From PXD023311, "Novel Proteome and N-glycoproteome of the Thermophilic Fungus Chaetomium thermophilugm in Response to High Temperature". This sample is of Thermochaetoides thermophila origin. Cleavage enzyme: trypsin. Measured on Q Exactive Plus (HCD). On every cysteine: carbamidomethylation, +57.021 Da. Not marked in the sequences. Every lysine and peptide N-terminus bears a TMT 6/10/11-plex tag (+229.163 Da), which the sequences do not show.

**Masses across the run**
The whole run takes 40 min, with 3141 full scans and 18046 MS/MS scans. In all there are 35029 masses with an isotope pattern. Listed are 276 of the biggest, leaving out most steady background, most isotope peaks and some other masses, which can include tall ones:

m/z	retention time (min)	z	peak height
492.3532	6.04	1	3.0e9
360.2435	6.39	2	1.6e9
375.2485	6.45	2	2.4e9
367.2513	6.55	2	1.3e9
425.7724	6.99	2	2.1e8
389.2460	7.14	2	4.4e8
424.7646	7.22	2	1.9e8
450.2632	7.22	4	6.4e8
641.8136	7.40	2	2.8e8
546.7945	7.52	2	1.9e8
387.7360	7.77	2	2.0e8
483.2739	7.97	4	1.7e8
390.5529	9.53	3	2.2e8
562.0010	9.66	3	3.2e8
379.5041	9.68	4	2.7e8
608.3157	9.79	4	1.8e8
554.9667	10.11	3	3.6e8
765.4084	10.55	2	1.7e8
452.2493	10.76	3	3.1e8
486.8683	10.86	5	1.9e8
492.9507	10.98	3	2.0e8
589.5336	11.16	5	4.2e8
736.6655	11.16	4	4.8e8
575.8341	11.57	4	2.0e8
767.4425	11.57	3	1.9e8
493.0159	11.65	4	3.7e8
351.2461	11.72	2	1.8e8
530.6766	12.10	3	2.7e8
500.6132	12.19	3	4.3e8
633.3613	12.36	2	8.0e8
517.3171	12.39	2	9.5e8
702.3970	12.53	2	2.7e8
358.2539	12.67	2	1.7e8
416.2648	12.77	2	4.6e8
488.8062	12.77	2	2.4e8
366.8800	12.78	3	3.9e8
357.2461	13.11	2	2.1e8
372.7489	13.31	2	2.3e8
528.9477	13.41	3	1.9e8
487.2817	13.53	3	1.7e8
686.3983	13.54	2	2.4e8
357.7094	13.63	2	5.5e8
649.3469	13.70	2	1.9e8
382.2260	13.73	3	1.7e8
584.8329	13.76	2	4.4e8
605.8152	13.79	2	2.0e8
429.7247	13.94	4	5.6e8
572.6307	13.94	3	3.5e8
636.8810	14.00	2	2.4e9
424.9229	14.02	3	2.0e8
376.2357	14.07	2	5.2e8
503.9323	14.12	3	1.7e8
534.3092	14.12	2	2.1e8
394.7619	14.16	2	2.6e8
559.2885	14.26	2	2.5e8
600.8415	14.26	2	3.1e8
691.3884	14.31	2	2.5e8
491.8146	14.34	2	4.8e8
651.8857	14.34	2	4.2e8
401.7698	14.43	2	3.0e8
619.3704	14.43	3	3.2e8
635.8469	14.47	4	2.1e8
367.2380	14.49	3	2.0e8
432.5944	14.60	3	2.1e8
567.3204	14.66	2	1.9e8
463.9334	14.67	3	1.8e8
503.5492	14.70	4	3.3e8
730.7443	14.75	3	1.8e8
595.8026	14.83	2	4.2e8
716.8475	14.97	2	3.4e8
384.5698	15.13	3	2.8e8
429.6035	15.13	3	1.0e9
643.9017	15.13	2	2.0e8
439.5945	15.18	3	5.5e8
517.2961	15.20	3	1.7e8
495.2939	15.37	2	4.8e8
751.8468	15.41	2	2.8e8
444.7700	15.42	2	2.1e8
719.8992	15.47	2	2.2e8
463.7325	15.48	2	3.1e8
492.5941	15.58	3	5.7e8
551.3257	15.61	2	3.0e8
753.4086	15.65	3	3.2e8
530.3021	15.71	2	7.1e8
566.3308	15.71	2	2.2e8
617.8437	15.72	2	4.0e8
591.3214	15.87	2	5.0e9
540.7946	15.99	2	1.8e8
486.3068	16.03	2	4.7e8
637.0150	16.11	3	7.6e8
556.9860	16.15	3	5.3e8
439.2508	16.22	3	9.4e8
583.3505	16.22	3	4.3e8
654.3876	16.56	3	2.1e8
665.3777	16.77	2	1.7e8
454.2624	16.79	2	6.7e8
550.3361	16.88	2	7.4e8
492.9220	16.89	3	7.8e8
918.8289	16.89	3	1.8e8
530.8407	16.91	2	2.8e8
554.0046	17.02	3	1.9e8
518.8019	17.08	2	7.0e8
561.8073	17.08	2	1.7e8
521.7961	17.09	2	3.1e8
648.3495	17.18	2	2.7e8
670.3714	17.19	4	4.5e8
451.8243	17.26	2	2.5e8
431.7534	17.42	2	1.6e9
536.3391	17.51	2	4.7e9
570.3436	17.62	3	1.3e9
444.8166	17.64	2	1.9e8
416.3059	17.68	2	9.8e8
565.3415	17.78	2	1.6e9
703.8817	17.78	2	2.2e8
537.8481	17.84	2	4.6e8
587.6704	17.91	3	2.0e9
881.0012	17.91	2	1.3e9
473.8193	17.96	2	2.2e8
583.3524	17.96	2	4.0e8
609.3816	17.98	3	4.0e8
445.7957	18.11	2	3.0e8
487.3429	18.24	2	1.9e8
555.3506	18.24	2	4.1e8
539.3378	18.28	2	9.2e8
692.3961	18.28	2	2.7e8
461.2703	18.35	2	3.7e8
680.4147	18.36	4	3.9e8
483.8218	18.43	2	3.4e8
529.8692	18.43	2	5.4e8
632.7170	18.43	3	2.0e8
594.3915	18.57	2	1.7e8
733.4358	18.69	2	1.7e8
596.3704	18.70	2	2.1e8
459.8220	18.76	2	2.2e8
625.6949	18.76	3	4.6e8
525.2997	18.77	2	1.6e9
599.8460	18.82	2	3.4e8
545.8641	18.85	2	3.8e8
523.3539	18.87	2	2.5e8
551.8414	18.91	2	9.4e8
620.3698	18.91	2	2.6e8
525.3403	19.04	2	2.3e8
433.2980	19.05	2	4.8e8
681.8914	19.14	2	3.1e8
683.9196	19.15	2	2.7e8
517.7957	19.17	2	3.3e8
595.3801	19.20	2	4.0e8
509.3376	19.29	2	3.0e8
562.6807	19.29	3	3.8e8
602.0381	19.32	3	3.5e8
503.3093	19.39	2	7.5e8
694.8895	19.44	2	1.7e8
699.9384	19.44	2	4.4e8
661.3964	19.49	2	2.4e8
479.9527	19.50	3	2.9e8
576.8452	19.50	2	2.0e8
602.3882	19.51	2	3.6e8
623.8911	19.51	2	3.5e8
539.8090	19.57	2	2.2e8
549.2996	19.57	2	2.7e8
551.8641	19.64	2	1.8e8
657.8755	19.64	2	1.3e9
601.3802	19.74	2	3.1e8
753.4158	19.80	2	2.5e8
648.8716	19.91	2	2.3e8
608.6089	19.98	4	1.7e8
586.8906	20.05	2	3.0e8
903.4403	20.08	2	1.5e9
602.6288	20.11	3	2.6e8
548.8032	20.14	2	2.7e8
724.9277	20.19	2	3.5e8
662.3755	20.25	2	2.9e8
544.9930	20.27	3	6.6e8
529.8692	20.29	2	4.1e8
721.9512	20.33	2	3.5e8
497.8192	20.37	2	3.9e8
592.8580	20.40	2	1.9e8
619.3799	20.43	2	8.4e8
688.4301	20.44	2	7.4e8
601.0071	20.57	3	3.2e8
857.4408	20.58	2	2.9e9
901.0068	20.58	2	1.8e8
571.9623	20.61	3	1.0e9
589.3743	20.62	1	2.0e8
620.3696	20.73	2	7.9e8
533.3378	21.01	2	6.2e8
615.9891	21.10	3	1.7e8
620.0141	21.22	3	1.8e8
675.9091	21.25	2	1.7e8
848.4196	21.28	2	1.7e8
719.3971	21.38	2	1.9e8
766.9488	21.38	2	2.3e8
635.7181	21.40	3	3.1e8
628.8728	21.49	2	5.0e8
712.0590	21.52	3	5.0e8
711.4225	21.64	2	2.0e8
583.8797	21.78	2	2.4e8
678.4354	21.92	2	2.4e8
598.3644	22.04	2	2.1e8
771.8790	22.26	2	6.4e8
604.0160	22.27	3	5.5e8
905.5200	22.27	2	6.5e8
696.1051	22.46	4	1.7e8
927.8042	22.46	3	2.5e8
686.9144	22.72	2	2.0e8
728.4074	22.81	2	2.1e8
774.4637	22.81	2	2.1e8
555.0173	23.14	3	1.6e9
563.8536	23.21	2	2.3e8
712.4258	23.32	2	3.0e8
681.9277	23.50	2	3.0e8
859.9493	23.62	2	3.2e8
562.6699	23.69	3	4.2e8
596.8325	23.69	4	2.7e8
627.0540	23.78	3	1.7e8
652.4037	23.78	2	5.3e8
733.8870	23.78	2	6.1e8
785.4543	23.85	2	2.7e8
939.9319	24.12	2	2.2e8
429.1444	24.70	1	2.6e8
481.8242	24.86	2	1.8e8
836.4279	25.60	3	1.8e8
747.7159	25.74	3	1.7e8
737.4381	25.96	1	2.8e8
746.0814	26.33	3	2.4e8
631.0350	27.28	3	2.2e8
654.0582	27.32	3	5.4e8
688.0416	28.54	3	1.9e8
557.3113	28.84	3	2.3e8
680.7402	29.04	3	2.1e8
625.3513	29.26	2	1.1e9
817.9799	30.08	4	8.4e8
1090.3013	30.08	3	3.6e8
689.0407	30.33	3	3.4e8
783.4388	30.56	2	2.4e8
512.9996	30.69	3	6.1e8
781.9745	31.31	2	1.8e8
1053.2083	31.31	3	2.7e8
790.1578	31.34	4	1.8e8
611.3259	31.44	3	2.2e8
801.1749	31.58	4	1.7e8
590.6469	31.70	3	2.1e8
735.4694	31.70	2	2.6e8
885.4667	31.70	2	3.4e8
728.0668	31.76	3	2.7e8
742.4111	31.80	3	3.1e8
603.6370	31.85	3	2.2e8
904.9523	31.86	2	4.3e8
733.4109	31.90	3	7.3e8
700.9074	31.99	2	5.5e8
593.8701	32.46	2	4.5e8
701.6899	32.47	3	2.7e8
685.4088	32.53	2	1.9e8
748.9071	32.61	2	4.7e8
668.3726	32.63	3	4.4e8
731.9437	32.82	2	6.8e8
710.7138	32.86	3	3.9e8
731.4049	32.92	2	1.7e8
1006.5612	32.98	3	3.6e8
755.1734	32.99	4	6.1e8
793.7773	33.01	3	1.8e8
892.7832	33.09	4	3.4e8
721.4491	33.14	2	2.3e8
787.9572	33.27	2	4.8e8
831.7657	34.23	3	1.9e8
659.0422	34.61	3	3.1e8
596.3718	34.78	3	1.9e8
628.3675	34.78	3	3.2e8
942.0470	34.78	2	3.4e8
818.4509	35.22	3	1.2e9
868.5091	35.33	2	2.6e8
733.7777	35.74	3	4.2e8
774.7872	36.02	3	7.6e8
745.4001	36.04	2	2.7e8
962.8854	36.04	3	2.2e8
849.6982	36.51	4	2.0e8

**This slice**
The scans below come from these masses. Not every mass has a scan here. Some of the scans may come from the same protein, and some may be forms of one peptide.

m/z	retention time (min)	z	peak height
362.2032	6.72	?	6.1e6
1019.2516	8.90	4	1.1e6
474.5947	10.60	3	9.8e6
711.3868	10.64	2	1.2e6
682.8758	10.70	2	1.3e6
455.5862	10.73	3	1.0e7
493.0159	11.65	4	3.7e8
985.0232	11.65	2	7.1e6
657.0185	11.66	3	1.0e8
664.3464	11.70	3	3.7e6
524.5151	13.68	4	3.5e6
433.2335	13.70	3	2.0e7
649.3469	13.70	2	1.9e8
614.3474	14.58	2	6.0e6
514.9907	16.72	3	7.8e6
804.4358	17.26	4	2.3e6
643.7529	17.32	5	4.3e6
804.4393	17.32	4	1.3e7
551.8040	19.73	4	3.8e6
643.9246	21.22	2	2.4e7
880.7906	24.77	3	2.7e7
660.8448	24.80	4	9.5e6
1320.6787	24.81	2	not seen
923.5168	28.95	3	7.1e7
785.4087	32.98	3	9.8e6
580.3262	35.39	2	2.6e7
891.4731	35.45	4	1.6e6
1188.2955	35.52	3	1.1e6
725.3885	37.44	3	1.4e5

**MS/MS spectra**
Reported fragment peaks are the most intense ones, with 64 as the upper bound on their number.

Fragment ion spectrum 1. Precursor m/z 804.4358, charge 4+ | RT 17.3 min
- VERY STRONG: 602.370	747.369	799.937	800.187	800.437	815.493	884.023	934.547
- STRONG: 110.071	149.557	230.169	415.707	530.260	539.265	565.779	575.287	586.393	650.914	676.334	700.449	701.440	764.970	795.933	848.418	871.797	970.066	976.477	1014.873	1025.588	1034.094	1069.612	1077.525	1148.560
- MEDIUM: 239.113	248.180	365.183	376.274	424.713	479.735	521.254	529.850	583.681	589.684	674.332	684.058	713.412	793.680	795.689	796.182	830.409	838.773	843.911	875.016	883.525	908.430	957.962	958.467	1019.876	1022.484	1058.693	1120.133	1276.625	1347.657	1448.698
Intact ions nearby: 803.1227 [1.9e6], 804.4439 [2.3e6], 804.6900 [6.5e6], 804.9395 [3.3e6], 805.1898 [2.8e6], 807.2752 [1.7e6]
Hits:
1. ESETATQTAQATHTEVEIKVPEK (99%)
From: Putative woronin body protein (CTHT_0014000, G0S1L2, Chaetomium thermophilum)
Marked peaks:
* 376.27 = y1+ +K
* 602.37 = y3+ +PE
* 701.44 = y4+ +V
* 1058.69 = y5+ +K
* 529.85 = y5++
* 586.39 = y6++ +I
* 650.91 = y7++ +E
* 700.45 = y8++ +V
* 764.97 = y9++ +E
* 815.49 = y10++ +T
* 884.02 = y11++ +H
* 589.68 = y11+++
* 934.55 = y12++ +T
* 970.07 = y13++ +A
* 1034.09 = y14++ +Q
* 1069.61 = y15++ +A
* 713.41 = y15+++
* 1120.13 = y16++ +T
* 575.29 = b3+ +ESE
* 676.33 = b4+ +T
* 747.37 = b5+ +A
* 848.42 = b6+ +T
* 976.48 = b7+ +Q
* 1077.53 = b8+ +T
* 1148.56 = b9+ +A
* 1276.63 = b10+ +Q
* 1347.66 = b11+ +A
* 1448.70 = b12+ +T
* 843.91 = b14++ +HT
* 908.43 = b15++ +E
* 957.96 = b16++ +V
* 1022.48 = b17++ +E
* 838.77 = b19+++ +IK
* 871.80 = b20+++ +V
* 875.02 = y11-H2O++
* 1025.59 = y14-NH3++
* 830.41 = b6-H2O+
* 958.47 = b7-H2O+
* 799.94 = p-H2O++++
* 800.19 = p-NH3++++
* 239.11 = internal TH
* 110.07 = Imm-H
* 230.17 = whole tag
* 800.44 = p-NH3++++ iso1

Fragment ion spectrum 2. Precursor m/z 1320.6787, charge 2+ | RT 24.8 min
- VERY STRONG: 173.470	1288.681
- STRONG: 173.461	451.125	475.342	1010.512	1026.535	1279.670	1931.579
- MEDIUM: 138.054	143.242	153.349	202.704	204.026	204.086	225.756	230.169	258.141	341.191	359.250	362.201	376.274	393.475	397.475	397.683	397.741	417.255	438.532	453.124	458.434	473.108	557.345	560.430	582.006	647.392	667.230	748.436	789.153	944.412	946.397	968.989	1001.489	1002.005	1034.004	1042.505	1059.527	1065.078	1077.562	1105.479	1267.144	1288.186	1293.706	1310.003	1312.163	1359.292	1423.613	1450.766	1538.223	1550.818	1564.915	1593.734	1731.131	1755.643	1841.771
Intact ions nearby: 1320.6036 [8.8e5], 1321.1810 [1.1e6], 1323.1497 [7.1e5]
Hits:
1. VLDM[+15.9949]RDDGTIVAMTETGDVK (90%)
From: Putative woronin body protein (CTHT_0014000, G0S1L2, Chaetomium thermophilum)
Marked peaks:
* 376.27 = y1+ +K
* 475.34 = y2+ +V
* 647.39 = y4+ +GD
* 748.44 = y5+ +T
* 1279.67 = y10+
* 1550.82 = y13+ +GTI
* 968.99 = y16++ +RDD
* 1042.51 = y17++ +M[+15.9949]
* 557.35 = b3+ +VLD
* 359.25 = y1-NH3+
* 1010.51 = y17-CH4SO++
* 1034.00 = y17-NH3++
* 1026.54 = b7-CH4SO+
* 1288.68 = p-CH4SO++
* 1312.16 = p-NH3++
* 230.17 = whole tag

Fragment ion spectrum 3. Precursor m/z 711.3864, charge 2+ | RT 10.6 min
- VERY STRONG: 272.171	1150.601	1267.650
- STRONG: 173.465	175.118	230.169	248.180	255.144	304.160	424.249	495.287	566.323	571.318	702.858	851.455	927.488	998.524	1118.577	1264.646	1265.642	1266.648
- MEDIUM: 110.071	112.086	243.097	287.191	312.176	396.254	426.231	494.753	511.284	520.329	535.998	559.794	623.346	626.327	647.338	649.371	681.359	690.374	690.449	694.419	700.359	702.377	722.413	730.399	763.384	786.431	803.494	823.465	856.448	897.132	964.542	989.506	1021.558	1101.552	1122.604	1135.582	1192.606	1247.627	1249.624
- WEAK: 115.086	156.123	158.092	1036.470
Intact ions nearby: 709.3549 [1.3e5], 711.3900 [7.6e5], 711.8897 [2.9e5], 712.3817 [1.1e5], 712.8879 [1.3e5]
Hits:
1. GHAAGVELGEPR (99%)
From: Putative woronin body protein (CTHT_0014000, G0S1L2, Chaetomium thermophilum)
Marked peaks:
* 175.12 = y1+ +R
* 272.17 = y2+ +P
* 571.32 = y5+ +LGE
* 700.36 = y6+ +E
* 856.45 = y8+ +GV
* 927.49 = y9+ +A
* 998.52 = y10+ +A
* 1135.58 = y11+ +H
* 287.19 = b1+ +G
* 424.25 = b2+ +H
* 495.29 = b3+ +A
* 566.32 = b4+ +A
* 623.35 = b5+ +G
* 722.41 = b6+ +V
* 851.46 = b7+ +E
* 426.23 = b7++
* 964.54 = b8+ +L
* 1021.56 = b9+ +G
* 511.28 = b9++
* 1150.60 = b10+ +E
* 158.09 = y1-NH3+
* 255.14 = y2-NH3+
* 396.25 = a2+
* 694.42 = a6+
* 823.47 = a7+
* 1122.60 = a10+
* 702.38 = p-H2O++
* 110.07 = Imm-H
* 112.09 = Imm-R-NH3
* 230.17 = whole tag

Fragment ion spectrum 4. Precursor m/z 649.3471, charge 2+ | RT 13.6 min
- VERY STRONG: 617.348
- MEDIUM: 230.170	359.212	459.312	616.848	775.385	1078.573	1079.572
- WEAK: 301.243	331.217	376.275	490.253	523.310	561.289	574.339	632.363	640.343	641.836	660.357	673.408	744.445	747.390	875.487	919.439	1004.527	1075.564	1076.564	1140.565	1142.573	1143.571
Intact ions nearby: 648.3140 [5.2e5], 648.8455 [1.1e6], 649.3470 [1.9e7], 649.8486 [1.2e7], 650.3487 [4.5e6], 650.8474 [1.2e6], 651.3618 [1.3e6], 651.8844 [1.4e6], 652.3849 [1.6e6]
Hits:
1. EMAVDM[+15.9949]K (99%)
From: Putative woronin body protein (CTHT_0014000, G0S1L2, Chaetomium thermophilum)
Marked peaks:
* 376.28 = y1+ +K
* 523.31 = y2+ +M[+15.9949]
* 359.21 = b1+ +E
* 490.25 = b2+ +M
* 561.29 = b3+ +A
* 660.36 = b4+ +V
* 775.39 = b5+ +D
* 459.31 = y2-CH4SO+
* 574.34 = y3-CH4SO+
* 673.41 = y4-CH4SO+
* 744.45 = y5-CH4SO+
* 875.49 = y6-CH4SO+
* 331.22 = a1+
* 632.36 = a4+
* 747.39 = a5+
* 617.35 = p-CH4SO++
* 640.34 = p-H2O++
* 230.17 = whole tag

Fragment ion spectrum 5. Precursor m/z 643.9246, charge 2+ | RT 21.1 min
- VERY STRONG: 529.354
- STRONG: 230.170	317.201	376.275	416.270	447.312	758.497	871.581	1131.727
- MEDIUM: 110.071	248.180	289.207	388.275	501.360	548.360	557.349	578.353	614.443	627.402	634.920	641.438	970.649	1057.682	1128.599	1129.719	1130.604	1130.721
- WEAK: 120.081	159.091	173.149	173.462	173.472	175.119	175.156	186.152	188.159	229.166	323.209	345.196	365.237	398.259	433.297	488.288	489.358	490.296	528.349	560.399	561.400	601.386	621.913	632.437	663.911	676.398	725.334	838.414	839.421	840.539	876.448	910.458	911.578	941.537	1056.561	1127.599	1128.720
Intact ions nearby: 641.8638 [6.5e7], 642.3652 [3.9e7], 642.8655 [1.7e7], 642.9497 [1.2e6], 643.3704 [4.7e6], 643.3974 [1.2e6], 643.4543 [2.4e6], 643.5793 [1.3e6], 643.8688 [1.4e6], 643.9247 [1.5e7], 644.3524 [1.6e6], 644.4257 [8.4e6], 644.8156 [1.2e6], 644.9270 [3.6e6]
Hits:
1. SVLIPTAK (99%)
From: Large ribosomal subunit protein mL45 (CTHT_0011970, G0S113, Chaetomium thermophilum)
Marked peaks:
* 376.28 = y1+ +K
* 447.31 = y2+ +A
* 548.36 = y3+ +T
* 323.21 = y4++ +P
* 758.50 = y5+ +I
* 871.58 = y6+ +L
* 970.65 = y7+ +V
* 317.20 = b1+ +S
* 416.27 = b2+ +V
* 529.35 = b3+ +L
* 840.54 = b6+ +IPT
* 911.58 = b7+ +A
* 627.40 = y4-H2O+
* 398.26 = b2-H2O+
* 289.21 = a1+
* 388.28 = a2+
* 501.36 = a3+
* 634.92 = p-H2O++
* 230.17 = whole tag

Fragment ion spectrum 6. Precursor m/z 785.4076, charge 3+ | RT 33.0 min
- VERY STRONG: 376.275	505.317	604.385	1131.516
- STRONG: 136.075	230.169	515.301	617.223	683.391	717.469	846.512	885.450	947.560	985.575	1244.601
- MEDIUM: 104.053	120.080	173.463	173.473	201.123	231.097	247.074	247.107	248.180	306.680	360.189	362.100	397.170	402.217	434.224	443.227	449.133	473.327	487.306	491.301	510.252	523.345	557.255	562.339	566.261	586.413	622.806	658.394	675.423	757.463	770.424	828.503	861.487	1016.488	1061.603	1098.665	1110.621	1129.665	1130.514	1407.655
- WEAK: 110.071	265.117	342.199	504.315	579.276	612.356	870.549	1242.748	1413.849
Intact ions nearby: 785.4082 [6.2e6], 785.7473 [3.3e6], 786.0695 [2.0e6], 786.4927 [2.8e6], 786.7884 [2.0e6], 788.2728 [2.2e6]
Hits:
1. GDLPASDMDLYTELVEK (99%)
From: Exosome complex component MTR3 (MTR3, P0CT46, Chaetomium thermophilum)
Marked peaks:
* 376.28 = y1+ +K
* 505.32 = y2+ +E
* 604.39 = y3+ +V
* 717.47 = y4+ +L
* 846.51 = y5+ +E
* 947.56 = y6+ +T
* 1110.62 = y7+ +Y
* 402.22 = b2+ +GD
* 515.30 = b3+ +L
* 612.36 = b4+ +P
* 683.39 = b5+ +A
* 770.42 = b6+ +S
* 885.45 = b7+ +D
* 1016.49 = b8+ +M
* 1131.52 = b9+ +D
* 1244.60 = b10+ +L
* 1407.66 = b11+ +Y
* 828.50 = y5-H2O+
* 487.31 = a3+
* 231.10 = internal TE
* 247.07 = internal DM
* 247.11 = internal YT-H2O
* 265.12 = internal YT
* 342.20 = internal ELV
* 362.10 = internal DMD
* 449.13 = internal SDMD
* 617.22 = internal PASDMD
* 104.05 = Imm-M
* 136.08 = Imm-Y
* 230.17 = whole tag

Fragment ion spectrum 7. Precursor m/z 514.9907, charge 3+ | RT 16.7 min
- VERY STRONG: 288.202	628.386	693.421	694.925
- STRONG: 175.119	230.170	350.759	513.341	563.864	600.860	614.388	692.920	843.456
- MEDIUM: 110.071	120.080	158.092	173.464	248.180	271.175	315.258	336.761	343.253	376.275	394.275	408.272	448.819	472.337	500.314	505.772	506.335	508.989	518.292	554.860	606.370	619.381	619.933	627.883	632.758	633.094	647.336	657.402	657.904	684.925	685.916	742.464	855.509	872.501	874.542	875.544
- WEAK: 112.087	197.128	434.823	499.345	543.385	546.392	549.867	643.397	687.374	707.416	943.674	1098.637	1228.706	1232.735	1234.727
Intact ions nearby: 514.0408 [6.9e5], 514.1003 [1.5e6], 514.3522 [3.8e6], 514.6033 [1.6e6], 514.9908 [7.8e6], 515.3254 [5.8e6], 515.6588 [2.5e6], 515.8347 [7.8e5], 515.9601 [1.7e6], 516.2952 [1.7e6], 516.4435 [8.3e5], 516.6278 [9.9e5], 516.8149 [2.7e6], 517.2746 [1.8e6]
Hits:
1. LKPVETELR (99%)
From: GOLD domain-containing protein (CTHT_0051870, G0SDI1, Chaetomium thermophilum)
Marked peaks:
* 175.12 = y1+ +R
* 288.20 = y2+ +L
* 518.29 = y4+ +TE
* 647.34 = y5+ +E
* 843.46 = y7+ +PV
* 600.86 = y8++ +K
* 343.25 = b1+ +L
* 350.76 = b2++ +K
* 448.82 = b4++ +PV
* 513.34 = b5++ +E
* 563.86 = b6++ +T
* 628.39 = b7++ +E
* 684.93 = b8++ +L
* 158.09 = y1-NH3+
* 271.18 = y2-NH3+
* 554.86 = b6-H2O++
* 619.38 = b7-H2O++
* 315.26 = a1+
* 508.99 = p-H2O+++
* 197.13 = internal PV
* 112.09 = Imm-R-NH3
* 230.17 = whole tag

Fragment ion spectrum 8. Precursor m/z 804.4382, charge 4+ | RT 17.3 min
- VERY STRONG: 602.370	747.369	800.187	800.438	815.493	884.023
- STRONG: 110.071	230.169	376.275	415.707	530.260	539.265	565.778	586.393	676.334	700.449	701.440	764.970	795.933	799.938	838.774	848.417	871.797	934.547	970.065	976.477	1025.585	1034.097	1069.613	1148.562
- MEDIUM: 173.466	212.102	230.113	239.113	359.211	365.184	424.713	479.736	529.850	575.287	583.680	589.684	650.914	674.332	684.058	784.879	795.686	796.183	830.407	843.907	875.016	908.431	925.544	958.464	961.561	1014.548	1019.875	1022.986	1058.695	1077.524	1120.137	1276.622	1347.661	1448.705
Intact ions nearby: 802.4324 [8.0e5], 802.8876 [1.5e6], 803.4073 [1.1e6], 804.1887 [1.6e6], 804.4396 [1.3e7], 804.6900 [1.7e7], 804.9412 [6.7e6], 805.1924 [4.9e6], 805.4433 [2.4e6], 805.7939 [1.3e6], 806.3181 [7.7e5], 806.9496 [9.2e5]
Same precursor as scan 1 and at about the same time. Shared peaks include scan 1's y10++, y11++, y11+++, y12++, y13++, y14++, y15++ and y16++.
Hits:
1. ESETATQTAQATHTEVEIKVPEK (99%)
From: Putative woronin body protein (CTHT_0014000, G0S1L2, Chaetomium thermophilum)
Marked peaks:
* 376.28 = y1+ +K
* 602.37 = y3+ +PE
* 701.44 = y4+ +V
* 1058.70 = y5+ +K
* 529.85 = y5++
* 586.39 = y6++ +I
* 650.91 = y7++ +E
* 700.45 = y8++ +V
* 764.97 = y9++ +E
* 815.49 = y10++ +T
* 884.02 = y11++ +H
* 589.68 = y11+++
* 934.55 = y12++ +T
* 970.07 = y13++ +A
* 1034.10 = y14++ +Q
* 1069.61 = y15++ +A
* 1120.14 = y16++ +T
* 359.21 = b1+ +E
* 575.29 = b3+ +SE
* 676.33 = b4+ +T
* 747.37 = b5+ +A
* 848.42 = b6+ +T
* 976.48 = b7+ +Q
* 1077.52 = b8+ +T
* 1148.56 = b9+ +A
* 1276.62 = b10+ +Q
* 1347.66 = b11+ +A
* 1448.71 = b12+ +T
* 843.91 = b14++ +HT
* 908.43 = b15++ +E
* 838.77 = b19+++
* 871.80 = b20+++ +V
* 875.02 = y11-H2O++
* 925.54 = y12-H2O++
* 1025.59 = y14-NH3++
* 830.41 = b6-H2O+
* 958.46 = b7-H2O+
* 784.88 = b13-NH3++
* 799.94 = p-H2O++++
* 800.19 = p-NH3++++
* 212.10 = internal TQ-H2O
* 230.11 = internal TQ
* 239.11 = internal TH
* 110.07 = Imm-H
* 230.17 = whole tag
* 800.44 = p-NH3++++ iso1

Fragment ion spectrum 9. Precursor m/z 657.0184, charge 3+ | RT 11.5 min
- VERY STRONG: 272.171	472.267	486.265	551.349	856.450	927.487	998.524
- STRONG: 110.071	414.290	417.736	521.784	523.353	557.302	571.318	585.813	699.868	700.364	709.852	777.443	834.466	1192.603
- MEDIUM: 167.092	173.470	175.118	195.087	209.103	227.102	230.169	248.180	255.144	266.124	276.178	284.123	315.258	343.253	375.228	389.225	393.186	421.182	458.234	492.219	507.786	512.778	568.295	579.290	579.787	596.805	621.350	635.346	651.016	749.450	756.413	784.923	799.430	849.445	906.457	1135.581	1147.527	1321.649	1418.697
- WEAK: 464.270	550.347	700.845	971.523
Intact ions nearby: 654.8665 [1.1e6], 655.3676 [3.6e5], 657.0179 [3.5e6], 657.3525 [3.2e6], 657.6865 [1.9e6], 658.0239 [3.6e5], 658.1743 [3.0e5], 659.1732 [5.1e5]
Against scan 3, this peptide measures about 547.28 Da heavier. Shared peaks include scan 3's y1+, y2+, y5+, y6+, y8+, y9+, y10+ and y11+. Moved by the same mass, divided by the ion's charge: that scan's b1+ to 834.47 (b6+ here), b2+ to 971.52 (b7+ here), b7++ to 699.87 (b12++ here), b9++ to 784.92 (b14++ here).
Hits:
1. IAHPEGHAAGVELGEPR (99%)
From: Putative woronin body protein (CTHT_0014000, G0S1L2, Chaetomium thermophilum)
Marked peaks:
* 175.12 = y1+ +R
* 272.17 = y2+ +P
* 458.23 = y4+ +GE
* 571.32 = y5+ +L
* 700.36 = y6+ +E
* 799.43 = y7+ +V
* 856.45 = y8+ +G
* 927.49 = y9+ +A
* 998.52 = y10+ +A
* 1135.58 = y11+ +H
* 568.30 = y11++
* 1192.60 = y12+ +G
* 596.81 = y12++
* 1321.65 = y13+ +E
* 1418.70 = y14+ +P
* 709.85 = y14++
* 343.25 = b1+ +I
* 414.29 = b2+ +A
* 551.35 = b3+ +H
* 276.18 = b3++
* 777.44 = b5+ +PE
* 389.23 = b5++
* 834.47 = b6+ +G
* 417.74 = b6++
* 971.52 = b7+ +H
* 486.27 = b7++
* 521.78 = b8++ +A
* 557.30 = b9++ +A
* 585.81 = b10++ +G
* 635.35 = b11++ +V
* 699.87 = b12++ +E
* 756.41 = b13++ +L
* 784.92 = b14++ +G
* 849.45 = b15++ +E
* 255.14 = y2-NH3+
* 700.85 = y14-H2O++
* 512.78 = b8-H2O++
* 315.26 = a1+
* 523.35 = a3+
* 749.45 = a5+
* 651.02 = p-H2O+++
* 167.09 = internal GH-CO
* 195.09 = internal GH
* 209.10 = internal AH
* 227.10 = internal PE
* 266.12 = internal GHA
* 284.12 = internal PEG
* 421.18 = internal HPEG
* 492.22 = internal PEGHA
* 110.07 = Imm-H
* 230.17 = whole tag

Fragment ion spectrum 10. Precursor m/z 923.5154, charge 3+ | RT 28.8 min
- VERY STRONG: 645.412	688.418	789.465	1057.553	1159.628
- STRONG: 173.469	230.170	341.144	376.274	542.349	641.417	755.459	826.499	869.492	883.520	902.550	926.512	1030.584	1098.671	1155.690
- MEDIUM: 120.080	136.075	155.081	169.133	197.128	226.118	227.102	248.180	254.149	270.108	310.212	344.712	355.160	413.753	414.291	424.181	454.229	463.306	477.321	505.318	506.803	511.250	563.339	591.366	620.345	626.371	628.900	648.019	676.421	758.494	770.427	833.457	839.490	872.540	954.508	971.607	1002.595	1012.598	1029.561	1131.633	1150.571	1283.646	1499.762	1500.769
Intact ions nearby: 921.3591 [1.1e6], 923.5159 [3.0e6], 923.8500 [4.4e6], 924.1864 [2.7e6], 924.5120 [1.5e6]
Hits:
1. DAPISGVGMPEQSLSVVNIPATK (99%)
From: Uncharacterized protein (CTHT_0072760, G0SG01, Chaetomium thermophilum)
Marked peaks:
* 376.27 = y1+ +K
* 477.32 = y2+ +T
* 645.41 = y4+ +PA
* 758.49 = y5+ +I
* 872.54 = y6+ +N
* 971.61 = y7+ +V
* 626.37 = b4+
* 770.43 = b6+ +SG
* 869.49 = b7+ +V
* 926.51 = b8+ +G
* 1057.55 = b9+ +M
* 1283.65 = b11+ +PE
* 1029.56 = a9+
* 355.16 = internal PEQ
* 230.17 = whole tag
Probable second peptide in the scan: ALQVNAGFEPGADLGPVITPQSK (3+, m/z 923.18): b2+ 414.29, y2+ 463.31, b3+ 542.35, y3+ 591.37, b4+ 641.42, y4+ 688.42, b5+ 755.46, y5+ 789.47, b6+ 826.50, b7+ 883.52, y6+ 902.55, b8+ 1030.58, y8+ 1098.67, y9+ 1155.69, b9+ 1159.63, b13+ 1499.76

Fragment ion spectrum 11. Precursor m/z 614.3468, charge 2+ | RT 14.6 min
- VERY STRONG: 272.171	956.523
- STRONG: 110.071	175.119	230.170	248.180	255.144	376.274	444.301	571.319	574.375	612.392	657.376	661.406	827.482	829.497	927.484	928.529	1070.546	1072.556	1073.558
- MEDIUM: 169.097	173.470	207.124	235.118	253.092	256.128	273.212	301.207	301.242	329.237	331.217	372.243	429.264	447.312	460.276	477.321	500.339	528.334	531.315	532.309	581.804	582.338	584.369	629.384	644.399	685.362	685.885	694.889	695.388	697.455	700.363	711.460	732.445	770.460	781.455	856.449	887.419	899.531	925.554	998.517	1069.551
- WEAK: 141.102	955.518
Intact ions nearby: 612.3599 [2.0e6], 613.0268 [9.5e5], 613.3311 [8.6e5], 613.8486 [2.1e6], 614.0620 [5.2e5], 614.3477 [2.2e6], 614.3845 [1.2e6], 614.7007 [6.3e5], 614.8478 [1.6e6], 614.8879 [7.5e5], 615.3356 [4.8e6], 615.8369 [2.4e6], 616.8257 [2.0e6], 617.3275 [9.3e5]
Compared with scan 3, the neutral mass is about 194.08 Da lighter. The peaks in common include scan 3's y1+, y2+, y5+, y6+, y8+ and y9+. Moved by the same mass: that scan's b3+ to 301.21 (b1+ here), b4+ to 372.24 (b2+ here), b5+ to 429.26 (b3+ here), b6+ to 528.33 (b4+ here), b7+ to 657.38 (b5+ here).
Hits:
1. AAGVELGEPR (99%)
From: Putative woronin body protein (CTHT_0014000, G0S1L2, Chaetomium thermophilum)
Marked peaks:
* 175.12 = y1+ +R
* 272.17 = y2+ +P
* 571.32 = y5+ +LGE
* 700.36 = y6+ +E
* 856.45 = y8+ +GV
* 927.48 = y9+ +A
* 301.21 = b1+ +A
* 372.24 = b2+ +A
* 429.26 = b3+ +G
* 528.33 = b4+ +V
* 657.38 = b5+ +E
* 770.46 = b6+ +L
* 827.48 = b7+ +G
* 956.52 = b8+ +E
* 255.14 = y2-NH3+
* 273.21 = a1+
* 500.34 = a4+
* 629.38 = a5+
* 928.53 = a8+
* 230.17 = whole tag

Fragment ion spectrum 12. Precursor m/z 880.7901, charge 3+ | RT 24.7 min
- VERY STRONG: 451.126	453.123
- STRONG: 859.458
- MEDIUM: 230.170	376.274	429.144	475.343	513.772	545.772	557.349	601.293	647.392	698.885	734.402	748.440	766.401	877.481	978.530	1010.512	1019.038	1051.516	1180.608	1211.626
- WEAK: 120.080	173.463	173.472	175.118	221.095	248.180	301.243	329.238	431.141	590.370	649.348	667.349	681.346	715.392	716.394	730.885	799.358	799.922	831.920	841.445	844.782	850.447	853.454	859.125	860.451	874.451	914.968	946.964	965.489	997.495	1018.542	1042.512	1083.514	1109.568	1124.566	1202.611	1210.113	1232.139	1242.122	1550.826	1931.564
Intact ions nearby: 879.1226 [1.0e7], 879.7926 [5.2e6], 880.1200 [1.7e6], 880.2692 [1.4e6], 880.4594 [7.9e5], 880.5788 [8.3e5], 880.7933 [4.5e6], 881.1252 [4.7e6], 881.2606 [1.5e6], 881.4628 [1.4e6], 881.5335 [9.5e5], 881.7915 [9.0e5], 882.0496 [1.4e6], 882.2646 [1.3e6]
Same neutral mass as scan 2, in a different charge state and at about the same time. The peaks in common include scan 2's b3+, y1+, y2+, y4+, y5+, y13+ and y17++.
Hits:
1. VLDM[+15.9949]RDDGTIVAMTETGDVK (99%)
From: Putative woronin body protein (CTHT_0014000, G0S1L2, Chaetomium thermophilum)
Marked peaks:
* 376.27 = y1+ +K
* 475.34 = y2+ +V
* 590.37 = y3+ +D
* 647.39 = y4+ +G
* 748.44 = y5+ +T
* 877.48 = y6+ +E
* 978.53 = y7+ +T
* 1109.57 = y8+ +M
* 1180.61 = y9+ +A
* 1550.83 = y13+
* 1042.51 = y17++
* 329.24 = b1+ +V
* 557.35 = b3+ +LD
* 545.77 = b7++
* 681.35 = b10++ +GTI
* 730.89 = b11++ +V
* 766.40 = b12++ +A
* 831.92 = b13++ +M
* 946.96 = b15++ +TE
* 997.50 = b16++ +T
* 1083.51 = b18++ +GD
* 860.45 = y6-NH3+
* 1010.51 = y17-CH4SO++
* 301.24 = a1+
* 859.46 = p-CH4SO+++
* 230.17 = whole tag

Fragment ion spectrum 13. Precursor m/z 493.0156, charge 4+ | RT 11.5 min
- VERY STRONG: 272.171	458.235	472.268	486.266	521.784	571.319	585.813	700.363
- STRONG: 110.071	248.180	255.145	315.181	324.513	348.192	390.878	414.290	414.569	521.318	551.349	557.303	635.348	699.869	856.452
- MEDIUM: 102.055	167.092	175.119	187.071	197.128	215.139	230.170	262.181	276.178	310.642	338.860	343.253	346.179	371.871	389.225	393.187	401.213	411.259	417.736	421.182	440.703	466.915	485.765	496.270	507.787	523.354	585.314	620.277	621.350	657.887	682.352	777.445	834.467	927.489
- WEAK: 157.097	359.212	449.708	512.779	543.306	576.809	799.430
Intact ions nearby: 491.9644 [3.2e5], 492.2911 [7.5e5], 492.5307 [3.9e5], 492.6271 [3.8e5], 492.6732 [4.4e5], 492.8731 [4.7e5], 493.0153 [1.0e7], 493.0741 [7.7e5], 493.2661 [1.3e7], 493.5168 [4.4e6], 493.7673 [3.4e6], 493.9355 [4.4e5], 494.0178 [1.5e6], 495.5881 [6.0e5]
The same neutral mass as scan 9, in a different charge state and at about the same time. The peaks in common include scan 9's y1+, y2+, y4+, y5+, y6+, y7+, y8+ and y9+.
Hits:
1. IAHPEGHAAGVELGEPR (99%)
From: Putative woronin body protein (CTHT_0014000, G0S1L2, Chaetomium thermophilum)
Marked peaks:
* 175.12 = y1+ +R
* 272.17 = y2+ +P
* 401.21 = y3+ +E
* 458.24 = y4+ +G
* 571.32 = y5+ +L
* 700.36 = y6+ +E
* 799.43 = y7+ +V
* 856.45 = y8+ +G
* 927.49 = y9+ +A
* 343.25 = b1+ +I
* 414.29 = b2+ +A
* 551.35 = b3+ +H
* 276.18 = b3++
* 777.45 = b5+ +PE
* 389.23 = b5++
* 834.47 = b6+ +G
* 417.74 = b6++
* 486.27 = b7++ +H
* 324.51 = b7+++
* 521.78 = b8++ +A
* 348.19 = b8+++
* 557.30 = b9++ +A
* 371.87 = b9+++
* 585.81 = b10++ +G
* 390.88 = b10+++
* 635.35 = b11++ +V
* 699.87 = b12++ +E
* 466.92 = b12+++
* 255.15 = y2-NH3+
* 682.35 = y6-H2O+
* 512.78 = b8-H2O++
* 576.81 = b10-H2O++
* 523.35 = a3+
* 157.10 = internal GV
* 187.07 = internal EG
* 421.18 = internal HPEG
* 102.06 = Imm-E
* 110.07 = Imm-H
* 230.17 = whole tag

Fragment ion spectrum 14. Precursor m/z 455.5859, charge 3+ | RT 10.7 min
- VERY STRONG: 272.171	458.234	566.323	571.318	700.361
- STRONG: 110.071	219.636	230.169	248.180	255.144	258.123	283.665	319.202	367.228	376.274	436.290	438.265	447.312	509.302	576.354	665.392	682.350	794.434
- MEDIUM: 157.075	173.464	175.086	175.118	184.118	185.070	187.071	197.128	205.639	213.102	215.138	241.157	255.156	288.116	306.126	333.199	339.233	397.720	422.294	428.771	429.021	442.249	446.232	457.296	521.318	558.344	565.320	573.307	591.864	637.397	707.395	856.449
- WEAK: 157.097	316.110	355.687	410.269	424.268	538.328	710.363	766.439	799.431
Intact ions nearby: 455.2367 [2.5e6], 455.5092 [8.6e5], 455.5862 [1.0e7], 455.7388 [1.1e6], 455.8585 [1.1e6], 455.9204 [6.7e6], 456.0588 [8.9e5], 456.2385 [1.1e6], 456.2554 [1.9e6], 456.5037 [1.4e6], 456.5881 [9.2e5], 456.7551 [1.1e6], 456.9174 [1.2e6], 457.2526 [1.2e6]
Against scan 3, this peptide measures about 57.02 Da lighter. Recurring here: that scan's y1+, y2+, y5+, y6+ and y8+. Shifted by that mass: that scan's b2+ to 367.23 (b1+ here), b3+ to 438.27 (b2+ here), b4+ to 509.30 (b3+ here), b5+ to 566.32 (b4+ here), b6+ to 665.39 (b5+ here).
Hits:
1. HAAGVELGEPR (99%)
From: Putative woronin body protein (CTHT_0014000, G0S1L2, Chaetomium thermophilum)
Marked peaks:
* 175.12 = y1+ +R
* 272.17 = y2+ +P
* 458.23 = y4+ +GE
* 571.32 = y5+ +L
* 700.36 = y6+ +E
* 799.43 = y7+ +V
* 856.45 = y8+ +G
* 367.23 = b1+ +H
* 184.12 = b1++
* 438.27 = b2+ +A
* 219.64 = b2++
* 509.30 = b3+ +A
* 255.16 = b3++
* 566.32 = b4+ +G
* 283.67 = b4++
* 665.39 = b5+ +V
* 333.20 = b5++
* 794.43 = b6+ +E
* 397.72 = b6++
* 255.14 = y2-NH3+
* 682.35 = y6-H2O+
* 339.23 = a1+
* 410.27 = a2+
* 538.33 = a4+
* 637.40 = a5+
* 766.44 = a6+
* 157.10 = internal GV
* 187.07 = internal GE
* 110.07 = Imm-H
* 230.17 = whole tag

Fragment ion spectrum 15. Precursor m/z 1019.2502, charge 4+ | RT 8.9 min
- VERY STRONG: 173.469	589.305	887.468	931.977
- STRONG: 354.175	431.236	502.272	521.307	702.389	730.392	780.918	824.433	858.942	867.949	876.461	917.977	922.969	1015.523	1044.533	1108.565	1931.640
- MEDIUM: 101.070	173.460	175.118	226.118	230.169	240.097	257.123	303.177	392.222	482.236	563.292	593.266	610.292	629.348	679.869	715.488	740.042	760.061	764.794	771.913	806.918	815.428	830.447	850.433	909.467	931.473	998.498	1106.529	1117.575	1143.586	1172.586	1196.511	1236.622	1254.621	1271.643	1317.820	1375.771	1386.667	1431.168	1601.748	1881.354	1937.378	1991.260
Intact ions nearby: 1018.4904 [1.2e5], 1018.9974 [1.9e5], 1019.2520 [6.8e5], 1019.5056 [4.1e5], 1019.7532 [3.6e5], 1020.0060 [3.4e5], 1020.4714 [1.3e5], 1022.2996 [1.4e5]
Hits: unidentified

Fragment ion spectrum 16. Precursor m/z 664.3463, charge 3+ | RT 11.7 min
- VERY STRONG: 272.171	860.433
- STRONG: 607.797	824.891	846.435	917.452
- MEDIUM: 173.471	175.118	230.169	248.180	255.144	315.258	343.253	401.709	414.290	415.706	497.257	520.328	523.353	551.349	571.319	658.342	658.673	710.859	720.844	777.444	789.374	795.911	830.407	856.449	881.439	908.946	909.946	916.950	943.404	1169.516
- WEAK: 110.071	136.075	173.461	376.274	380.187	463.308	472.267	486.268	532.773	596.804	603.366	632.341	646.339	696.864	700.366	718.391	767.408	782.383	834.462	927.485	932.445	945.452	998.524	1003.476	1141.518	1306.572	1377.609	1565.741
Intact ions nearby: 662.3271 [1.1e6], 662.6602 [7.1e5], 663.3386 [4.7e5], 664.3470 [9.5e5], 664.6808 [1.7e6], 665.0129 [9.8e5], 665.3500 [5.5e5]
Hits: none found

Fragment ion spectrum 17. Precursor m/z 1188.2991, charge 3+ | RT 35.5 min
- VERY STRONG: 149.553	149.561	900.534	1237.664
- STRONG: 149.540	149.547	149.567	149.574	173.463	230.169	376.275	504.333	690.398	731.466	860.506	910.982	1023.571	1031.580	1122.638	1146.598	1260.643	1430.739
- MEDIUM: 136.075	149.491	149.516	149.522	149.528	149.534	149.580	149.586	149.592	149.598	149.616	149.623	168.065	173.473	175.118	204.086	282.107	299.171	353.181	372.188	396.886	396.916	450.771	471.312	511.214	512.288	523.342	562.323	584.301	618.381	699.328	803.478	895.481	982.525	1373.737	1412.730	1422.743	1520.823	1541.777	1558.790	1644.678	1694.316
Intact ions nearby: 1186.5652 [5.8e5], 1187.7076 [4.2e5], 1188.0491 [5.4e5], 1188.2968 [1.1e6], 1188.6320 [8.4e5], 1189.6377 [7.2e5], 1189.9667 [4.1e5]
Hits:
1. GIAFLEYVDPSVSNVAIQGLNDMPLGEQK (99%)
From: Splicing factor U2AF subunit (CTHT_0003520, G0RZM8, Chaetomium thermophilum)
Marked peaks:
* 376.28 = y1+ +K
* 504.33 = y2+ +Q
* 690.40 = y4+ +GE
* 803.48 = y5+ +L
* 900.53 = y6+ +P
* 450.77 = y6++
* 1031.58 = y7+ +M
* 1146.60 = y8+ +D
* 1260.64 = y9+ +N
* 1373.74 = y10+ +L
* 1430.74 = y11+ +G
* 1558.79 = y12+ +Q
* 471.31 = b3+ +GIA
* 618.38 = b4+ +F
* 731.47 = b5+ +L
* 860.51 = b6+ +E
* 1023.57 = b7+ +Y
* 1122.64 = b8+ +V
* 1237.66 = b9+ +D
* 1520.82 = b12+ +PSV
* 1412.73 = y11-H2O+
* 1541.78 = y12-NH3+
* 299.17 = internal IQG
* 372.19 = internal SNVA
* 584.30 = internal PSVSNV
* 136.08 = Imm-Y
* 230.17 = whole tag

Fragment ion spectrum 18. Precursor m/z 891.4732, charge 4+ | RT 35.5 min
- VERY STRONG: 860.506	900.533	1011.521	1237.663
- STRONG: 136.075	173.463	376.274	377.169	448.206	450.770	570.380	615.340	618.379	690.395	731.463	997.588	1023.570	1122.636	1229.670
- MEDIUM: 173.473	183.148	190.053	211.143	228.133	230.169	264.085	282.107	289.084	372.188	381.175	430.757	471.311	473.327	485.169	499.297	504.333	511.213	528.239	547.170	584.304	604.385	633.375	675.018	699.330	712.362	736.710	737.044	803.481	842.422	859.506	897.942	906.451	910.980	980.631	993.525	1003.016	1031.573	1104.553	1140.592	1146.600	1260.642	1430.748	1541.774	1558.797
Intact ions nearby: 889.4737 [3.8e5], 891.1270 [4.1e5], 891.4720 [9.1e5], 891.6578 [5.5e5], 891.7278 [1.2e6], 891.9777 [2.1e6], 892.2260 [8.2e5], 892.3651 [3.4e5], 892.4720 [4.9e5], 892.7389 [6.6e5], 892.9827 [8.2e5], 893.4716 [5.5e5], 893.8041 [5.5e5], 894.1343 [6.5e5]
Same neutral mass as scan 17, at another charge and at about the same time. The peaks in common include that scan's y5+, y6+, y6++, y7+, y8+, y9+, y11+ and y12+.
Hits:
1. GIAFLEYVDPSVSNVAIQGLNDMPLGEQK (99%)
From: Splicing factor U2AF subunit (CTHT_0003520, G0RZM8, Chaetomium thermophilum)
Marked peaks:
* 376.27 = y1+ +K
* 504.33 = y2+ +Q
* 633.38 = y3+ +E
* 690.40 = y4+ +G
* 803.48 = y5+ +L
* 900.53 = y6+ +P
* 450.77 = y6++
* 1031.57 = y7+ +M
* 1146.60 = y8+ +D
* 1260.64 = y9+ +N
* 1430.75 = y11+ +GL
* 1558.80 = y12+ +Q
* 471.31 = b3+ +GIA
* 618.38 = b4+ +F
* 731.46 = b5+ +L
* 860.51 = b6+ +E
* 1023.57 = b7+ +Y
* 1122.64 = b8+ +V
* 1237.66 = b9+ +D
* 1541.77 = y12-NH3+
* 183.15 = internal PL-CO
* 211.14 = internal PL
* 228.13 = internal LN
* 372.19 = internal SNVA
* 584.30 = internal PSVSNV
* 136.08 = Imm-Y
* 230.17 = whole tag

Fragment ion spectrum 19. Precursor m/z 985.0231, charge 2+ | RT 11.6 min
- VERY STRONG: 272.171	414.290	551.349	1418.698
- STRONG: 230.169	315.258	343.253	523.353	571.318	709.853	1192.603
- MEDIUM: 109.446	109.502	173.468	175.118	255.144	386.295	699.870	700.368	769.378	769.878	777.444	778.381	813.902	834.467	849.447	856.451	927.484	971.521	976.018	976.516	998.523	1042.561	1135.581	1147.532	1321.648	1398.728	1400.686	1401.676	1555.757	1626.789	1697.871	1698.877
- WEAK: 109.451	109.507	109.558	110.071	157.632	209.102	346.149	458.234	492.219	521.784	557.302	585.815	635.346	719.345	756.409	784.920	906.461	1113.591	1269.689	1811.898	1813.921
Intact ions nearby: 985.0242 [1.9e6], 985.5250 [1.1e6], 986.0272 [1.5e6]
The same neutral mass as scan 13, at another charge and at about the same time. Recurring here: scan 13's b11++, b12++, y1+, y2+, y4+, y5+, y8+ and y9+.
Hits:
1. IAHPEGHAAGVELGEPR (99%)
From: Putative woronin body protein (CTHT_0014000, G0S1L2, Chaetomium thermophilum)
Marked peaks:
* 175.12 = y1+ +R
* 272.17 = y2+ +P
* 458.23 = y4+ +GE
* 571.32 = y5+ +L
* 856.45 = y8+ +GVE
* 927.48 = y9+ +A
* 998.52 = y10+ +A
* 1135.58 = y11+ +H
* 1192.60 = y12+ +G
* 1321.65 = y13+ +E
* 1418.70 = y14+ +P
* 709.85 = y14++
* 1555.76 = y15+ +H
* 778.38 = y15++
* 1626.79 = y16+ +A
* 813.90 = y16++
* 343.25 = b1+ +I
* 414.29 = b2+ +A
* 551.35 = b3+ +H
* 777.44 = b5+ +PE
* 834.47 = b6+ +G
* 971.52 = b7+ +H
* 1042.56 = b8+ +A
* 521.78 = b8++
* 1113.59 = b9+ +A
* 557.30 = b9++
* 585.82 = b10++ +G
* 1269.69 = b11+ +V
* 635.35 = b11++
* 1398.73 = b12+ +E
* 699.87 = b12++
* 756.41 = b13++ +L
* 784.92 = b14++ +G
* 1697.87 = b15+ +E
* 849.45 = b15++
* 255.14 = y2-NH3+
* 1400.69 = y14-H2O+
* 1401.68 = y14-NH3+
* 769.38 = y15-H2O++
* 315.26 = a1+
* 386.30 = a2+
* 523.35 = a3+
* 976.02 = p-H2O++
* 976.52 = p-NH3++
* 209.10 = internal AH
* 492.22 = internal PEGHA
* 110.07 = Imm-H
* 230.17 = whole tag
* 700.37 = b12++ iso1
* 769.88 = y15-H2O++ iso1
* 1698.88 = b15+ iso1

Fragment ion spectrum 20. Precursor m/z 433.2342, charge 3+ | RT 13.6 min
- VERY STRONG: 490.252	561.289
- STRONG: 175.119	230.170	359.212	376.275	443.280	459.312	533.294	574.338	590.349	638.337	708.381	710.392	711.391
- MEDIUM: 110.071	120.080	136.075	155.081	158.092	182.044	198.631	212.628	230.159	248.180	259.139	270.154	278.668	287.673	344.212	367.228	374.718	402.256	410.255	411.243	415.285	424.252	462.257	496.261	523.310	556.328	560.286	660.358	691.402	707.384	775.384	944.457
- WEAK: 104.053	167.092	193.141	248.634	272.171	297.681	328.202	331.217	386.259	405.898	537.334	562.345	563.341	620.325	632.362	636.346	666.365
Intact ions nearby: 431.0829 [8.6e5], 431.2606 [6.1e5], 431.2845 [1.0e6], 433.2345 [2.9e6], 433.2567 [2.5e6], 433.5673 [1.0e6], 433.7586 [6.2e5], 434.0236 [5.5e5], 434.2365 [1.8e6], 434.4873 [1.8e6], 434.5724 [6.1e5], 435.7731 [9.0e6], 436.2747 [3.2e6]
The same neutral mass as scan 4, at another charge and at about the same time. Recurring here: scan 4's b1+, b2+, b3+, b4+, b5+, y1+ and y2+.
Hits:
1. EMAVDM[+15.9949]K (99%)
From: Putative woronin body protein (CTHT_0014000, G0S1L2, Chaetomium thermophilum)
Marked peaks:
* 376.28 = y1+ +K
* 523.31 = y2+ +M[+15.9949]
* 638.34 = y3+ +D
* 270.15 = y5+++ +AV
* 359.21 = b1+ +E
* 490.25 = b2+ +M
* 561.29 = b3+ +A
* 660.36 = b4+ +V
* 775.38 = b5+ +D
* 459.31 = y2-CH4SO+
* 574.34 = y3-CH4SO+
* 620.33 = y3-H2O+
* 331.22 = a1+
* 462.26 = a2+
* 533.29 = a3+
* 632.36 = a4+
* 104.05 = Imm-M
* 230.17 = whole tag

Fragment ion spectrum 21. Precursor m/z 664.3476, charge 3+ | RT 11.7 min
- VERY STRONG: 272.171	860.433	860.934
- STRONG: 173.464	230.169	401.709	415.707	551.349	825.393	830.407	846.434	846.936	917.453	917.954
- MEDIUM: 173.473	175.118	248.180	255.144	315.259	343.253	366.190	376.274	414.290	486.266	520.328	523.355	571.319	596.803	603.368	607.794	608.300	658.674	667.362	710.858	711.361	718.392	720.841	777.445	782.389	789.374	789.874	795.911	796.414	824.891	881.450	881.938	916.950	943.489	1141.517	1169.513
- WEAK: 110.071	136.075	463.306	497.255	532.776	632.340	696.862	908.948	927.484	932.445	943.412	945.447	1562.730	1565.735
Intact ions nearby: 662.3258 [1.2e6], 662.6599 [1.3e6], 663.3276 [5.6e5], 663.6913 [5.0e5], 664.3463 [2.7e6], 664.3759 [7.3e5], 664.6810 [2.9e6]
Hits: none found

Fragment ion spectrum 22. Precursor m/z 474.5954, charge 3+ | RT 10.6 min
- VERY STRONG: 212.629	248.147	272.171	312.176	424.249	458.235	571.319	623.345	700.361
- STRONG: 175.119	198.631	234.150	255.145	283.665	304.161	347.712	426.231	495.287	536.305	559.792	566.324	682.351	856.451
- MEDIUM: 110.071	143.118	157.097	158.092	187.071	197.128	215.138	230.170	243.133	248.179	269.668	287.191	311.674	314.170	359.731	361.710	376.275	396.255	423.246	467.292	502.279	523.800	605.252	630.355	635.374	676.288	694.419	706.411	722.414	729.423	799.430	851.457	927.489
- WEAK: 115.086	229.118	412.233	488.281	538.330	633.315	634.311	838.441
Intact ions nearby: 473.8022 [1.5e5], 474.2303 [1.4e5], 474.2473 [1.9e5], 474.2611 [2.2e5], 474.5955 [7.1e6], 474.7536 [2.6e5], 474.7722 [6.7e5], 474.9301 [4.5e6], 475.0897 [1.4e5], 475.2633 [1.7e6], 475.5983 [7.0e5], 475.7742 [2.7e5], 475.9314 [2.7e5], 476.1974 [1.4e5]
The same neutral mass as scan 3, at another charge and at about the same time. Recurring here: scan 3's b7+, b7++, y1+, y2+, y5+, y6+, y8+ and y9+.
Hits:
1. GHAAGVELGEPR (99%)
From: Putative woronin body protein (CTHT_0014000, G0S1L2, Chaetomium thermophilum)
Marked peaks:
* 175.12 = y1+ +R
* 272.17 = y2+ +P
* 458.24 = y4+ +GE
* 571.32 = y5+ +L
* 700.36 = y6+ +E
* 799.43 = y7+ +V
* 856.45 = y8+ +G
* 927.49 = y9+ +A
* 287.19 = b1+ +G
* 424.25 = b2+ +H
* 212.63 = b2++
* 495.29 = b3+ +A
* 248.15 = b3++
* 566.32 = b4+ +A
* 283.67 = b4++
* 623.35 = b5+ +G
* 312.18 = b5++
* 722.41 = b6+ +V
* 361.71 = b6++
* 851.46 = b7+ +E
* 426.23 = b7++
* 158.09 = y1-NH3+
* 255.15 = y2-NH3+
* 682.35 = y6-H2O+
* 838.44 = y8-H2O+
* 502.28 = b9-H2O++
* 396.26 = a2+
* 467.29 = a3+
* 538.33 = a4+
* 694.42 = a6+
* 157.10 = internal GV
* 187.07 = internal GE
* 215.14 = internal EL-CO
* 229.12 = internal VE
* 243.13 = internal EL
* 110.07 = Imm-H
* 230.17 = whole tag

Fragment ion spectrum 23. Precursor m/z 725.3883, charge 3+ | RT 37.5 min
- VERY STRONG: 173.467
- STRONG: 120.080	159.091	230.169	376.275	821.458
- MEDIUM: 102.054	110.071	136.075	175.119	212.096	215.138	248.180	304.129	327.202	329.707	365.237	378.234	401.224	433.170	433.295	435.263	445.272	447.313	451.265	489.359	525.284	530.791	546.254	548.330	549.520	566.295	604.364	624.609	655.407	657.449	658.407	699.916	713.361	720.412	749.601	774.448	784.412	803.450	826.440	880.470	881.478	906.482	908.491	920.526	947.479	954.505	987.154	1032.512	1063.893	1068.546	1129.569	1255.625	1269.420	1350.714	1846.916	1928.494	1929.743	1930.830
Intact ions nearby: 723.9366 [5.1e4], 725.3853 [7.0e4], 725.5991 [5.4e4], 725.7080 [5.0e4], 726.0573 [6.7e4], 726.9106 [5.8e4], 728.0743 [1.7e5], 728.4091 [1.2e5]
Hits:
1. FLTETVWNQLFDIYR (99%)
From: Zn(2)-C6 fungal-type domain-containing protein (CTHT_0037920, G0S884, Chaetomium thermophilum)
Marked peaks:
* 175.12 = y1+ +R
* 451.27 = y3+ +IY
* 566.30 = y4+ +D
* 713.36 = y5+ +F
* 826.44 = y6+ +L
* 954.51 = y7+ +Q
* 1068.55 = y8+ +N
* 720.41 = b4+
* 821.46 = b5+ +T
* 920.53 = b6+ +V
* 803.45 = b5-H2O+
* 102.05 = Imm-E
* 120.08 = Imm-F
* 136.08 = Imm-Y
* 159.09 = Imm-W
* 230.17 = whole tag

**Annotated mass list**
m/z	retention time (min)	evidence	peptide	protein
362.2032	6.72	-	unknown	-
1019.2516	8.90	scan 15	unknown	-
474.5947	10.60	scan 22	GHAAGVELGEPR	Putative woronin body protein (G0S1L2)
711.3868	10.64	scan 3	GHAAGVELGEPR	Putative woronin body protein (G0S1L2)
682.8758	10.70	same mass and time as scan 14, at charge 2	HAAGVELGEPR	Putative woronin body protein (G0S1L2)
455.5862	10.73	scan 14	HAAGVELGEPR	Putative woronin body protein (G0S1L2)
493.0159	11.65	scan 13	IAHPEGHAAGVELGEPR	Putative woronin body protein (G0S1L2)
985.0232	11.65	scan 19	IAHPEGHAAGVELGEPR	Putative woronin body protein (G0S1L2)
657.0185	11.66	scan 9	IAHPEGHAAGVELGEPR	Putative woronin body protein (G0S1L2)
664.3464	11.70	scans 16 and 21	unknown	-
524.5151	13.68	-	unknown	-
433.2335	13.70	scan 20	EMAVDM[+15.9949]K	Putative woronin body protein (G0S1L2)
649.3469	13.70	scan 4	EMAVDM[+15.9949]K	Putative woronin body protein (G0S1L2)
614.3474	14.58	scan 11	AAGVELGEPR	Putative woronin body protein (G0S1L2)
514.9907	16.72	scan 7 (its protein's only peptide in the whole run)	LKPVETELR	GOLD domain-containing protein (G0SDI1) (rests on one peptide)
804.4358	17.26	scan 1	ESETATQTAQATHTEVEIKVPEK	Putative woronin body protein (G0S1L2)
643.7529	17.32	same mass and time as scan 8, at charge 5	ESETATQTAQATHTEVEIKVPEK	Putative woronin body protein (G0S1L2)
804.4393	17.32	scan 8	ESETATQTAQATHTEVEIKVPEK	Putative woronin body protein (G0S1L2)
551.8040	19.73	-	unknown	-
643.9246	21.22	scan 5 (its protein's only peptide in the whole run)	SVLIPTAK	Large ribosomal subunit protein mL45 (G0S113) (rests on one peptide)
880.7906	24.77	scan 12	VLDM[+15.9949]RDDGTIVAMTETGDVK	Putative woronin body protein (G0S1L2)
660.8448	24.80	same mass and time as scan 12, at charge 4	VLDM[+15.9949]RDDGTIVAMTETGDVK	Putative woronin body protein (G0S1L2)
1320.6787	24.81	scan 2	VLDM[+15.9949]RDDGTIVAMTETGDVK	Putative woronin body protein (G0S1L2)
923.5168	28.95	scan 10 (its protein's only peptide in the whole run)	DAPISGVGMPEQSLSVVNIPATK	Uncharacterized protein (G0SG01) (rests on one peptide)
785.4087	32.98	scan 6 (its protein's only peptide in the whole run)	GDLPASDMDLYTELVEK	MTR3 (rests on one peptide)
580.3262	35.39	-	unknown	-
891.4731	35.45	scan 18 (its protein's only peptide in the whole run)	GIAFLEYVDPSVSNVAIQGLNDMPLGEQK	Splicing factor U2AF subunit (G0RZM8) (rests on one peptide)
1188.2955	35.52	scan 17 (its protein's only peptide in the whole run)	GIAFLEYVDPSVSNVAIQGLNDMPLGEQK	Splicing factor U2AF subunit (G0RZM8) (rests on one peptide)
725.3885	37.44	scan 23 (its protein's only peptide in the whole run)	FLTETVWNQLFDIYR	Zn(2)-C6 fungal-type domain-containing protein (G0S884) (rests on one peptide)

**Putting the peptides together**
- Scans 1, 2, 3, 4, 8, 9, 11, 12, 13, 14, 19, 20 and 22: 7 peptides of Putative woronin body protein (CTHT_0014000, G0S1L2, Chaetomium thermophilum). These scans cover residues 82-104, 352-368, 458-477 and 514-520 of its 527 residues.